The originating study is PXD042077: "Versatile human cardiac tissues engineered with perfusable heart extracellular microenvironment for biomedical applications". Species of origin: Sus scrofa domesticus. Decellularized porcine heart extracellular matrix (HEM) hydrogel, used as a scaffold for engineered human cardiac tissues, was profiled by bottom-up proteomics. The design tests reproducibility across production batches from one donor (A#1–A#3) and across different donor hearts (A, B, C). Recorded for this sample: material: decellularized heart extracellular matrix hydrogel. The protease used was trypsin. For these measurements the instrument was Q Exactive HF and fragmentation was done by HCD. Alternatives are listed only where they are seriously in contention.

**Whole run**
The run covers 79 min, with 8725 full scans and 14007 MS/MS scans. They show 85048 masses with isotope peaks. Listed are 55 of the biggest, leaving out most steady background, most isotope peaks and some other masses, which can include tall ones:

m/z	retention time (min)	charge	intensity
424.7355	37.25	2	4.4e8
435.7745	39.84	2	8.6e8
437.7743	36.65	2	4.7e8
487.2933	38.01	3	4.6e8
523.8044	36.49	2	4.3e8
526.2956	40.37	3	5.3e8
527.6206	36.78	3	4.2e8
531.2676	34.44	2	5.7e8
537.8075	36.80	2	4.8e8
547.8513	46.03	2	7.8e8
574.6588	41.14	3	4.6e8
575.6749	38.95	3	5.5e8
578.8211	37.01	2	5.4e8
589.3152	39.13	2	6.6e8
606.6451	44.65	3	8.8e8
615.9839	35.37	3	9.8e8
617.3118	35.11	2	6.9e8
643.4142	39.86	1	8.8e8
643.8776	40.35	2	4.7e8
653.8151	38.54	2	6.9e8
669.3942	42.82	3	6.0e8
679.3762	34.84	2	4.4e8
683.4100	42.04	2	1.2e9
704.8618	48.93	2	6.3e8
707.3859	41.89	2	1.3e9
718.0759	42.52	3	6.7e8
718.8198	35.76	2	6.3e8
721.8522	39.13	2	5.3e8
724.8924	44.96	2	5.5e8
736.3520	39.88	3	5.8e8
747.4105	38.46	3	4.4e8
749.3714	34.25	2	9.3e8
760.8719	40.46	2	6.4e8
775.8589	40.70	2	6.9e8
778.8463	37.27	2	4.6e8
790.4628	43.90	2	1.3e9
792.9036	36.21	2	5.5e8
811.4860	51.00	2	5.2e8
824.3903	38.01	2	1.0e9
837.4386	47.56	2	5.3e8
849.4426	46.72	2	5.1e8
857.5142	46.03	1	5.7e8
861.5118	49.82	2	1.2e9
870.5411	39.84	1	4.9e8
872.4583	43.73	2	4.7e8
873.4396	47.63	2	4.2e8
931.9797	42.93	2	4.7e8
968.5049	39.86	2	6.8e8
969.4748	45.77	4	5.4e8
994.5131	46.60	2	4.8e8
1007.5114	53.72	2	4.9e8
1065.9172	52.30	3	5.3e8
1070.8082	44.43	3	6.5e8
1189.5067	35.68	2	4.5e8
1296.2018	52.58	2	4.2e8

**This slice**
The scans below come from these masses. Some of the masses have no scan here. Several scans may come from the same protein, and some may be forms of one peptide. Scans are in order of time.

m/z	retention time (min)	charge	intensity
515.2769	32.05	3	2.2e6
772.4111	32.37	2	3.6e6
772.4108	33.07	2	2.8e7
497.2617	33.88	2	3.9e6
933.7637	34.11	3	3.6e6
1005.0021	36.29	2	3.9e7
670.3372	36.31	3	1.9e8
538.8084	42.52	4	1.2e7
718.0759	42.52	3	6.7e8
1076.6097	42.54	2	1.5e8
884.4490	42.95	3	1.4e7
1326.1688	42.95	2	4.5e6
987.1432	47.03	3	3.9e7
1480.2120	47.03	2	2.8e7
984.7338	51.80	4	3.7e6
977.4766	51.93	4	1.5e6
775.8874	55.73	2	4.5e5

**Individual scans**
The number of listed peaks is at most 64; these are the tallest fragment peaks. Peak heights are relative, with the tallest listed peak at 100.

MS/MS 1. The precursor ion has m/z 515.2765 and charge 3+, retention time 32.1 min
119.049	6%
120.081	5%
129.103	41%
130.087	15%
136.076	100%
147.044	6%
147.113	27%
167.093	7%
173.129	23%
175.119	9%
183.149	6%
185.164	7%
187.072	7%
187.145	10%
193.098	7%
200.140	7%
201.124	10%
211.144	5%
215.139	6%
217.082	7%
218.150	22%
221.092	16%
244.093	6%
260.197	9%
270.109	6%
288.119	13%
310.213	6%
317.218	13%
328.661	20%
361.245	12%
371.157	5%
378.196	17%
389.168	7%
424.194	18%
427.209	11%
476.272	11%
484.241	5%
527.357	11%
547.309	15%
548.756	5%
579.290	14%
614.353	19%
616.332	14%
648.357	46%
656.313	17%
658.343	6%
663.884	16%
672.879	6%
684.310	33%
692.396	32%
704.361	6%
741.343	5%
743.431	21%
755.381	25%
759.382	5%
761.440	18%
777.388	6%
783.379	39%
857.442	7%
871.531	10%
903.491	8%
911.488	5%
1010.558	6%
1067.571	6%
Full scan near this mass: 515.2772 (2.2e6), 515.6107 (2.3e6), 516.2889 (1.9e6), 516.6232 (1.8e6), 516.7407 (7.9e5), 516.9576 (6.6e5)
Peptide call: [+57.0215]-TQHPYVLTADTLK
P(correct): 65%
Lower-ranked matches: TQH[+57.0215]PYVLTADTLK 5%
From: Collagen alpha-3(VI) chain (COL6A3, A0A8D0XST9), if the peptide is right
Assigned peaks (best match):
129.103: y1-H2O+
130.087: y1-NH3+
136.076: immonium Y
147.113: y1+
187.072: AD internal
187.145: LT-CO internal
215.139: LT internal
217.082: DT internal
260.197: y2+
270.109: b2-NH3+
288.119: TAD internal
361.245: y3+
389.168: TADT internal
424.194: b3+
476.272: y4+
547.309: y5+
648.357: y6+
656.313: a5+
684.310: b5+
743.431: y7-H2O+
755.381: a6+
761.440: y7+
783.379: b6+

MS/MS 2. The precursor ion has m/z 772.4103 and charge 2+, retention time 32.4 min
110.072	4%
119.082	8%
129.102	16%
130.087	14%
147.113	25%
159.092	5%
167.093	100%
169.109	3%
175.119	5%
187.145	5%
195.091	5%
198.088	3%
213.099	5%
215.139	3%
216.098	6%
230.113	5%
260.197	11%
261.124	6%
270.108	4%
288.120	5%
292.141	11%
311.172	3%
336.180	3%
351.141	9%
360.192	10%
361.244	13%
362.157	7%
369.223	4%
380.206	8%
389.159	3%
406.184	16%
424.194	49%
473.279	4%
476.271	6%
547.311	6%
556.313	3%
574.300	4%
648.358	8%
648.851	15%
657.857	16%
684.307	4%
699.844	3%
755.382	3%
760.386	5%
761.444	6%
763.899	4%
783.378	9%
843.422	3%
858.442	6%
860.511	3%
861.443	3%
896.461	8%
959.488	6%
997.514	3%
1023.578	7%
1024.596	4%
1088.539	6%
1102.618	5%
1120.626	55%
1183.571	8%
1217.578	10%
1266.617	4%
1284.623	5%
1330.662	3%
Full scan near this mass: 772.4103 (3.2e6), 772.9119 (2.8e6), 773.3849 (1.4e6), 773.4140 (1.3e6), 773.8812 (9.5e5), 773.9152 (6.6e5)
Peptide call: TQH[+57.0215]PYVLTADTLK
P(correct): 90%
Lower-ranked matches: none
From: Collagen alpha-3(VI) chain (COL6A3, A0A8D0XST9)
Assigned peaks:
110.072: immonium H
129.102: y1-H2O+
130.087: y1-NH3+
147.113: y1+
187.145: LT-CO internal
215.139: LT internal
230.113: b2+
260.197: y2+
261.124: PY internal
270.108: TAD-H2O internal
288.120: TAD internal
292.141: H[+57.0215]P internal
360.192: PYV internal
361.244: y3+
406.184: b3-H2O+
424.194: b3+
473.279: PYVL internal
476.271: y4+
547.311: y5+
648.358: y6+
648.851: y11-H2O++
657.857: y11++
684.307: b5+
755.382: a6+
761.444: y7+
763.899: p-NH3++
783.378: b6+
860.511: y8+
896.461: b7+
997.514: b8+
1023.578: y9+
1102.618: y10-H2O+
1120.626: y10+
1183.571: b10+
1266.617: b11-H2O+
1284.623: b11+

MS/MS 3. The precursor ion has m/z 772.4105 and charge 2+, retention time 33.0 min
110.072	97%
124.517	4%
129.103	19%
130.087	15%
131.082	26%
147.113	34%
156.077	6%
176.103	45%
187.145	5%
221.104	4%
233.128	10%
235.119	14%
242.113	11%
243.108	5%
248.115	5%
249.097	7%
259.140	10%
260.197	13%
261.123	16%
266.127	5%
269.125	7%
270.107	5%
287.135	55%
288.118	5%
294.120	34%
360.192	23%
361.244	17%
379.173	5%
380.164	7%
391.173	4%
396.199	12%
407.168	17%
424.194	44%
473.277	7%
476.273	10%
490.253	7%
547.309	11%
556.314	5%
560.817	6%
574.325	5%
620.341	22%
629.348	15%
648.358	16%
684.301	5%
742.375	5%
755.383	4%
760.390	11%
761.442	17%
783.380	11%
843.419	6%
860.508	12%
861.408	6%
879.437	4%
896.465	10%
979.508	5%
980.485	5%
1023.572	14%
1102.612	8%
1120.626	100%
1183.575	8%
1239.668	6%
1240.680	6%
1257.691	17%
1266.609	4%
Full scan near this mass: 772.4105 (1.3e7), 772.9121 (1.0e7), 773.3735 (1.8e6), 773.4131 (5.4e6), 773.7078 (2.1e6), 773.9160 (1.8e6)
Same precursor as scan 2. A modification may sit on another residue here, which would move the fragments between the two sites. Shared peaks include scan 2's y3+, y4+, y5+, y6+, y7+, y8+, y9+ and y10+.
Peptide call: [+57.0215]-TQHPYVLTADTLK
P(correct): 70%
Lower-ranked matches: none
From: Collagen alpha-3(VI) chain (COL6A3, A0A8D0XST9), if the peptide is right
Assigned peaks:
110.072: immonium H
129.103: y1-H2O+
130.087: y1-NH3+
131.082: a1+
147.113: y1+
233.128: PY-CO internal
235.119: HP internal
259.140: a2+
260.197: y2+
261.123: PY internal
266.127: QH internal
269.125: b2-H2O+
270.107: b2-NH3+
287.135: b2+
288.118: TAD internal
360.192: PYV internal
361.244: y3+
396.199: a3+
407.168: b3-NH3+
424.194: b3+
473.277: PYVL internal
476.273: y4+
490.253: b8-H2O++
547.309: y5+
560.817: y10++
574.325: PYVLT internal
620.341: y11-H2O++
629.348: y11++
648.358: y6+
755.383: a6+
761.442: y7+
783.380: b6+
860.508: y8+
879.437: b7-NH3+
896.465: b7+
979.508: b8-H2O+
980.485: b8-NH3+
1023.572: y9+
1102.612: y10-H2O+
1120.626: y10+
1183.575: b10+
1239.668: y11-H2O+
1240.680: y11-H2O+ 13C
1257.691: y11+
1266.609: b11-H2O+

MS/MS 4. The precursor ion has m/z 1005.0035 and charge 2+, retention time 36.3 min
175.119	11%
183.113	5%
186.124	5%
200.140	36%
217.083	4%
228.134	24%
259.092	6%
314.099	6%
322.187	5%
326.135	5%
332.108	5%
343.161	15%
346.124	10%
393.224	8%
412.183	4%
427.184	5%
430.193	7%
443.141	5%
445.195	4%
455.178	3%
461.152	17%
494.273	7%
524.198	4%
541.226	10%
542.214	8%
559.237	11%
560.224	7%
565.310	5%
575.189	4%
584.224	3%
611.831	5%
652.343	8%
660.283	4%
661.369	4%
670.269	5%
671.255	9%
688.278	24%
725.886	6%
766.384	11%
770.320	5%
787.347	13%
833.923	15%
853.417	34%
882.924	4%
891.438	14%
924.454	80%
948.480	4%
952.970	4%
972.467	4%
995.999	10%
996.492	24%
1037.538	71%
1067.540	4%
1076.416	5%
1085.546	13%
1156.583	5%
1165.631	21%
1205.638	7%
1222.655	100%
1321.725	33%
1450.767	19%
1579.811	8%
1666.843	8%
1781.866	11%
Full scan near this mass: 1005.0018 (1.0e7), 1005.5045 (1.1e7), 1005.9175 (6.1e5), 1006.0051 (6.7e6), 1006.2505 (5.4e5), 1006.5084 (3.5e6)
Peptide call: NIDSEEVGKIASNSATAFR
P(correct): 99%
Lower-ranked matches: none
From: Collagen alpha-3(VI) chain (COL6A3, A0A8D0XST9)
Assigned peaks:
175.119: y1+
186.124: GK internal
200.140: a2+
217.083: SE internal
228.134: b2+
259.092: EE internal
314.099: DSE-H2O internal
322.187: y2+
326.135: b3-NH3+
332.108: DSE internal
343.161: b3+
346.124: SEE internal
393.224: y3+
412.183: b4-H2O+
430.193: b4+
445.195: IDSE internal
461.152: DSEE internal
494.273: y4+
541.226: b5-H2O+
542.214: b5-NH3+
559.237: b5+
565.310: y5+
611.831: y12++
652.343: y6+
660.283: a6+
661.369: y13++
670.269: b6-H2O+
671.255: b6-NH3+
688.278: b6+
725.886: y14++
766.384: y7+
770.320: b7-NH3+
787.347: b7+
833.923: y16++
853.417: y8+
882.924: y17-NH3++
891.438: y17++
924.454: y9+
972.467: b9+
995.999: p-H2O++
996.492: p-NH3++
1037.538: y10+
1067.540: b10-H2O+
1085.546: b10+
1156.583: b11+
1165.631: y11+
1205.638: y12-NH3+
1222.655: y12+
1321.725: y13+
1450.767: y14+
1579.811: y15+
1666.843: y16+
1781.866: y17+

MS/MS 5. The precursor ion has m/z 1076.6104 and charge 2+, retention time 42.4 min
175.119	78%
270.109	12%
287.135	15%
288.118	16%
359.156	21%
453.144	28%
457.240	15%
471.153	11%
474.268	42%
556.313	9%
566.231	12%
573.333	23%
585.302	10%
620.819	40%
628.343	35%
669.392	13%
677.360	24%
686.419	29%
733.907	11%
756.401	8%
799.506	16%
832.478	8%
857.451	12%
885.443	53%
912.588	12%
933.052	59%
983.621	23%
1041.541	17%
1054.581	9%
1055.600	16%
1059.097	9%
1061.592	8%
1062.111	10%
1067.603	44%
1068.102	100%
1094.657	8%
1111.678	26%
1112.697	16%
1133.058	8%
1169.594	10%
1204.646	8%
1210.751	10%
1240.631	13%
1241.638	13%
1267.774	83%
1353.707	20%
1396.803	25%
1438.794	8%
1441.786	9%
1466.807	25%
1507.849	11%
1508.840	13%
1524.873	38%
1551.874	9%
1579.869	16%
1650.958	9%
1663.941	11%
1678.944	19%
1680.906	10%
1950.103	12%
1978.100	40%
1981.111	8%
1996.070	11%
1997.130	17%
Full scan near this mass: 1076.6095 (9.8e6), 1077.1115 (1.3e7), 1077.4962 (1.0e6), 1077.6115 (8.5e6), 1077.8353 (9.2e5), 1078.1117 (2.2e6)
Peptide call: ASEALRQEGVQALILVGLER
P(correct): 99%
Lower-ranked matches: none
From: Collagen alpha-3(VI) chain (COL6A3, A0A8D0XST9)
Assigned peaks:
175.119: y1+
270.109: b3-H2O+
287.135: y2-NH3+
288.118: b3+
359.156: b4+
457.240: y4-NH3+
474.268: y4+
556.313: y5-NH3+
573.333: y5+
585.302: b11++
620.819: b12++
628.343: b6+
669.392: y6-NH3+
677.360: b13++
686.419: y6+
733.907: b14++
756.401: b7+
799.506: y7+
832.478: y15-NH3++
857.451: a8+
885.443: b8+
912.588: y8+
933.052: y17++
983.621: y9+
1041.541: b10+
1067.603: p-H2O++
1068.102: p-NH3++
1094.657: y10-NH3+
1111.678: y10+
1169.594: b11+
1210.751: y11+
1240.631: b12+
1241.638: b12+ 13C
1267.774: y12+
1353.707: b13+
1396.803: y13+
1438.794: a14+
1466.807: b14+
1507.849: y14-NH3+
1508.840: y14-NH3+ 13C
1524.873: y14+
1579.869: b15+
1650.958: a16+
1663.941: y15-NH3+
1678.944: b16+
1950.103: a19+
1978.100: b19+

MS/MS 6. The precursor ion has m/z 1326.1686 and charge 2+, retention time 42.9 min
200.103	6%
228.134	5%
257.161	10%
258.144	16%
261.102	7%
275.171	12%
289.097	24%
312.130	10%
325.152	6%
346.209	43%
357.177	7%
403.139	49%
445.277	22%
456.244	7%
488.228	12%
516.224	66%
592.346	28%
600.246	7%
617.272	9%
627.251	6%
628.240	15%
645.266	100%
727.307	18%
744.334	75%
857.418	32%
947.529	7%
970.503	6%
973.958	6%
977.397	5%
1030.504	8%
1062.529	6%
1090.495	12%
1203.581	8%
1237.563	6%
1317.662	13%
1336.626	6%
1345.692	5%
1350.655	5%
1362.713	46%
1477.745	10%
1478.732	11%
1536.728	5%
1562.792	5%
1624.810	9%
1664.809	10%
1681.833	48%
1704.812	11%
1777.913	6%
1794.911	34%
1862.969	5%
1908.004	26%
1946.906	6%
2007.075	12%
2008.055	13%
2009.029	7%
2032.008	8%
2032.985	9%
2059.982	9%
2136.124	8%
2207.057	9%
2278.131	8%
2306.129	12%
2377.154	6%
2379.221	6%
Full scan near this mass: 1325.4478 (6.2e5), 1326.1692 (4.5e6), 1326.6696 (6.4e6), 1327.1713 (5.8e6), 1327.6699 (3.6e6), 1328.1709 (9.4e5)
Peptide call: [+57.0215]-AC[+57.0215]NLEVILGFDGSRDQNIFVAQK
P(correct): 90%
Lower-ranked matches: none
From: Collagen alpha-3(VI) chain (COL6A3, A0A8D0XST9)
Assigned peaks:
200.103: AQ internal
228.134: NL internal
257.161: y2-H2O+
258.144: y2-NH3+
261.102: a2+
275.171: y2+
289.097: b2+
346.209: y3+
357.177: NLE internal
403.139: b3+
445.277: y4+
456.244: NLEV internal
488.228: a4+
516.224: b4+
592.346: y5+
617.272: a5+
627.251: b5-H2O+
628.240: b5-NH3+
645.266: b5+
727.307: b6-NH3+
744.334: b6+
857.418: b7+
947.529: y8+
970.503: b8+
973.958: b17++
1030.504: b18++
1317.662: p-NH3++
1345.692: y12-NH3+
1362.713: y12+
1477.745: y13+
1624.810: y14+
1664.809: y15-NH3+
1681.833: y15+
1704.812: b15+
1794.911: y16+
1908.004: y17+
1946.906: b17+
2007.075: y18+
2059.982: b18+
2136.124: y19+
2207.057: b19+
2278.131: a20+
2306.129: b20+
2377.154: b21+

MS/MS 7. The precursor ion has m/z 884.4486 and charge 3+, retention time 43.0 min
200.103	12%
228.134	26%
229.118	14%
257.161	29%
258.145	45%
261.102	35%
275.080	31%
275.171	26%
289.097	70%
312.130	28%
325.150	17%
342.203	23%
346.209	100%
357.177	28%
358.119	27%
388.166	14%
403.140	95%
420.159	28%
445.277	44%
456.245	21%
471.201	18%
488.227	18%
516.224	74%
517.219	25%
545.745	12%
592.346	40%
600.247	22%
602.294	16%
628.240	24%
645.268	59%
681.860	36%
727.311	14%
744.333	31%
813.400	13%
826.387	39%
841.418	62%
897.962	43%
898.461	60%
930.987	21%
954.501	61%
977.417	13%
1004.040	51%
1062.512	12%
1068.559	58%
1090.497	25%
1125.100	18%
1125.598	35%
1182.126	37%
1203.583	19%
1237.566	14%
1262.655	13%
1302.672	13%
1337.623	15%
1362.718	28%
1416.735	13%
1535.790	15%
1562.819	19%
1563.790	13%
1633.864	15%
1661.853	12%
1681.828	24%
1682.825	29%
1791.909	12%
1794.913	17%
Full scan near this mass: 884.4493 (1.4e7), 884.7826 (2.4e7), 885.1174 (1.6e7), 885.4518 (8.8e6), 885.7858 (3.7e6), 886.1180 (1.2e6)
Same neutral mass as scan 6, at another charge and at about the same time. Shared peaks include that scan's b6+, y2+, y3+, y4+, y5+, y12+, y15+ and y16+.
Peptide call: [+57.0215]-AC[+57.0215]NLEVILGFDGSRDQNIFVAQK
P(correct): 60%
Lower-ranked matches: none
From: Collagen alpha-3(VI) chain (COL6A3, A0A8D0XST9), if the peptide is right
Assigned peaks:
200.103: AQ internal
228.134: NL internal
229.118: EV internal
257.161: y2-H2O+
258.145: y2-NH3+
261.102: a2+
275.080: C[+57.0215]N internal
275.171: y2+
289.097: b2+
342.203: LEV internal
346.209: y3+
357.177: NLE internal
388.166: C[+57.0215]NL internal
403.140: b3+
445.277: y4+
456.245: NLEV internal
488.227: a4+
516.224: b4+
592.346: y5+
628.240: b5-NH3+
645.268: b5+
681.860: y12++
727.311: b6-NH3+
744.333: b6+
841.418: y15++
897.962: y16++
898.461: y16++ 13C
954.501: y17++
1004.040: y18++
1068.559: y19++
1125.100: y20++
1125.598: y20++ 13C
1182.126: y21++
1362.718: y12+
1681.828: y15+
1682.825: y15+ 13C
1794.913: y16+

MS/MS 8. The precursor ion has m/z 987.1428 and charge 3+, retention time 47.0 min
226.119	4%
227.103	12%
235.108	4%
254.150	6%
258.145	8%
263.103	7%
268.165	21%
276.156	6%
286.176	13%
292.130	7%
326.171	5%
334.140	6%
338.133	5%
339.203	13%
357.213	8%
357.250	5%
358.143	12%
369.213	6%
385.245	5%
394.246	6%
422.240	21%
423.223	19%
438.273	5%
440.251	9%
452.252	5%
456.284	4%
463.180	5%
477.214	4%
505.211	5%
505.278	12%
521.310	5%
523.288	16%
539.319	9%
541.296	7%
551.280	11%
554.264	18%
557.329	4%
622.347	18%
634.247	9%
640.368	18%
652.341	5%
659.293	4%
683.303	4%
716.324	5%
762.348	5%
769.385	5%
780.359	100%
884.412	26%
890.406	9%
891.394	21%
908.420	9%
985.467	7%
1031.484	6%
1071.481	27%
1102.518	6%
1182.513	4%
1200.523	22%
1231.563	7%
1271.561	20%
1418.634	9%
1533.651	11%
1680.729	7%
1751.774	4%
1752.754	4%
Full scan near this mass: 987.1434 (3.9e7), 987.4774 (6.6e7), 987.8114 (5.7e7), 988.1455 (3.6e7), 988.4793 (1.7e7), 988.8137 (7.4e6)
Peptide call: VSVVATTPAGPVEAFDFAEYQPEMFEK
P(correct): 99%
Lower-ranked matches: none
From: Collagen alpha-3(VI) chain (COL6A3, A0A8D0XST9)
Assigned peaks:
226.119: QP internal
227.103: PE internal
235.108: FD-CO internal
254.150: GPV internal
258.145: y2-H2O+
263.103: FD internal
268.165: b3-H2O+
276.156: y2+
286.176: b3+
292.130: YQ internal
326.171: PVE internal
334.140: AFD internal
357.213: SVVA internal
357.250: a4+
358.143: PEM internal
385.245: b4+
422.240: PAGPV internal
423.223: y3+
438.273: b5-H2O+
456.284: b5+
463.180: EAFD internal
505.211: PEMF internal
539.319: b6-H2O+
551.280: PAGPVE internal
554.264: y4+
557.329: b6+
640.368: b7-H2O+
683.303: y5+
762.348: y6-H2O+
780.359: y6+
890.406: y7-H2O+
891.394: y7-NH3+
908.420: y7+
1071.481: y8+
1182.513: y9-H2O+
1200.523: y9+
1271.561: y10+
1418.634: y11+
1533.651: y12+
1680.729: y13+
1751.774: y14+

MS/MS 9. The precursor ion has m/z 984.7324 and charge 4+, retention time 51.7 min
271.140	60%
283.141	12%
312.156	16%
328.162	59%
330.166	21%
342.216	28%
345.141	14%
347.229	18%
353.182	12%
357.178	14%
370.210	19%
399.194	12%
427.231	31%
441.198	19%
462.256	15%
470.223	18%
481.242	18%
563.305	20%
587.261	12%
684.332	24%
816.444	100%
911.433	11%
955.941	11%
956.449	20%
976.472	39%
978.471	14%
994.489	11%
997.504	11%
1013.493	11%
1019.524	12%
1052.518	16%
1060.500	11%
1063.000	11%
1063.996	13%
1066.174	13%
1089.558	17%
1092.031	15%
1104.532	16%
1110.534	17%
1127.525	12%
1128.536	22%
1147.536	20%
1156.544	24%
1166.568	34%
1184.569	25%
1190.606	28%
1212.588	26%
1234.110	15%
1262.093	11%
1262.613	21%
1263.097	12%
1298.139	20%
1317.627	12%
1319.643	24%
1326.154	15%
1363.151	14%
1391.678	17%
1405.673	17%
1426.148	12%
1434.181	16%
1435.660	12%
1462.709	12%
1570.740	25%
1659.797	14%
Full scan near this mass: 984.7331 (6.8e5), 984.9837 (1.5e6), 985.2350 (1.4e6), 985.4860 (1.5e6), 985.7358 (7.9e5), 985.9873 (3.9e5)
Peptide call: [+57.0215]-VGNVQELSELSEQVLETLHDAMHETLC[+57.0215]PGVTDISK
P(correct): 70%
Lower-ranked matches: none
From: Collagen alpha-3(VI) chain (COL6A3, A0A8D0XST9), if the peptide is right
Assigned peaks:
271.140: GNV internal
312.156: ELS-H2O internal
328.162: b3+
330.166: ELS internal
345.141: SEQ internal
347.229: y3+
357.178: VQE internal
427.231: b4+
462.256: y4+
470.223: PGVTD internal
481.242: ETLH internal
563.305: y5+
684.332: b6+
816.444: y8+
955.941: y17++
956.449: y17++ 13C
976.472: y9+
1013.493: b9+
1063.000: y19++
1089.558: y10+
1127.525: y20++
1166.568: b21-NH3++
1190.606: y11+
1319.643: y12+
1405.673: y25++
1570.740: y14-NH3+

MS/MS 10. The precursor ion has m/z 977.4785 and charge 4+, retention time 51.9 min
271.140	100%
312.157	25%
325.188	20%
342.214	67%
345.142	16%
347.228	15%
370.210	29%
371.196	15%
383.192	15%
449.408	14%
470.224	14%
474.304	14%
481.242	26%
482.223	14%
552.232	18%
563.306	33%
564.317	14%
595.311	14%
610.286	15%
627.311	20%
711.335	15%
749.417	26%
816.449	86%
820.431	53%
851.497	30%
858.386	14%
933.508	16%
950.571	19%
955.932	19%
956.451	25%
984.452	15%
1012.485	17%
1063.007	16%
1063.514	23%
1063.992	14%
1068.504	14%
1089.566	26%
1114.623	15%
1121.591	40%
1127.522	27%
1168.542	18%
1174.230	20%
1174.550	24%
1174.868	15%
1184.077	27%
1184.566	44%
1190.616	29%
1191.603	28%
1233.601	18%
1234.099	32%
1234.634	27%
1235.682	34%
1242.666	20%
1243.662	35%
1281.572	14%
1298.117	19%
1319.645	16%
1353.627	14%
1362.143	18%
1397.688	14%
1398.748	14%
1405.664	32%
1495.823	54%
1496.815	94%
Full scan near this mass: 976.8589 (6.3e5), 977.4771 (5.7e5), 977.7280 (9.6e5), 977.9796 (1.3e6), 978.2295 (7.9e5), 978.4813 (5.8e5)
Peptide call: unknown

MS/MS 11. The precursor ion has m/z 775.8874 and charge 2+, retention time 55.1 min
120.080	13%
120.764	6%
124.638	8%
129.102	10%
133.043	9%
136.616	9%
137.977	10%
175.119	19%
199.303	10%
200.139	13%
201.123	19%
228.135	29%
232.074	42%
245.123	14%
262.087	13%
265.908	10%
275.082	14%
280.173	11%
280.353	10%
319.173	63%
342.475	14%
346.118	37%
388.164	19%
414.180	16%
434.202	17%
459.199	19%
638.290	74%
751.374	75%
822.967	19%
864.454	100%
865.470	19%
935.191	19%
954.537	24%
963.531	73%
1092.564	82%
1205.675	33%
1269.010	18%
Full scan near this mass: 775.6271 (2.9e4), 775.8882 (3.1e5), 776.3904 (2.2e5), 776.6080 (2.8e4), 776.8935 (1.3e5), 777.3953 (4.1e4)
Peptide call: AC[+57.0215]NLEVILGFDGSR
P(correct): 99%
Lower-ranked matches: none
From: Collagen alpha-3(VI) chain (COL6A3, A0A8D0XST9)
Assigned peaks:
120.080: immonium F
133.043: immonium C(cam)
175.119: y1+
200.139: NL-CO internal
228.135: NL internal
232.074: b2+
245.123: y2-NH3+
275.082: C[+57.0215]N internal
319.173: y3+
346.118: b3+
388.164: C[+57.0215]NL internal
434.202: y4+
459.199: b4+
638.290: y6+
751.374: y7+
864.454: y8+
963.531: y9+
1092.564: y10+
1205.675: y11+

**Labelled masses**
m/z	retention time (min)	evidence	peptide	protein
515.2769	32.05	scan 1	[+57.0215]-TQHPYVLTADTLK (uncertain)	COL6A3, if the peptide is right
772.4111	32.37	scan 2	TQH[+57.0215]PYVLTADTLK	COL6A3
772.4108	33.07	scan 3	[+57.0215]-TQHPYVLTADTLK (uncertain)	COL6A3, if the peptide is right
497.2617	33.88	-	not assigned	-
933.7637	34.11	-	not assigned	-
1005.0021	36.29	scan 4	NIDSEEVGKIASNSATAFR	COL6A3
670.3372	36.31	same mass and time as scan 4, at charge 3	NIDSEEVGKIASNSATAFR	COL6A3
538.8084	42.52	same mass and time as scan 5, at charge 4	ASEALRQEGVQALILVGLER	COL6A3
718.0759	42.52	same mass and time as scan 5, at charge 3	ASEALRQEGVQALILVGLER	COL6A3
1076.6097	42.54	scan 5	ASEALRQEGVQALILVGLER	COL6A3
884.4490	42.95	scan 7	[+57.0215]-AC[+57.0215]NLEVILGFDGSRDQNIFVAQK (uncertain)	COL6A3, if the peptide is right
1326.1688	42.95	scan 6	[+57.0215]-AC[+57.0215]NLEVILGFDGSRDQNIFVAQK	COL6A3
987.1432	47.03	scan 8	VSVVATTPAGPVEAFDFAEYQPEMFEK	COL6A3
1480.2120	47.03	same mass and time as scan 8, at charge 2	VSVVATTPAGPVEAFDFAEYQPEMFEK	COL6A3
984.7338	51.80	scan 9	[+57.0215]-VGNVQELSELSEQVLETLHDAMHETLC[+57.0215]PGVTDISK (uncertain)	COL6A3, if the peptide is right
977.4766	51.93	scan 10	not assigned	-
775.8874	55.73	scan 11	AC[+57.0215]NLEVILGFDGSR	COL6A3

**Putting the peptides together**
- Scans 2, 4, 5, 6, 8 and 11: 6 peptides of Collagen alpha-3(VI) chain (COL6A3, A0A8D0XST9). These scans cover residues 1779-1797, 1833-1855, 1886-1912, 1918-1930 and 1964-1983 of its 3191 residues. Scans 1, 3, 7 and 9 may belong here too.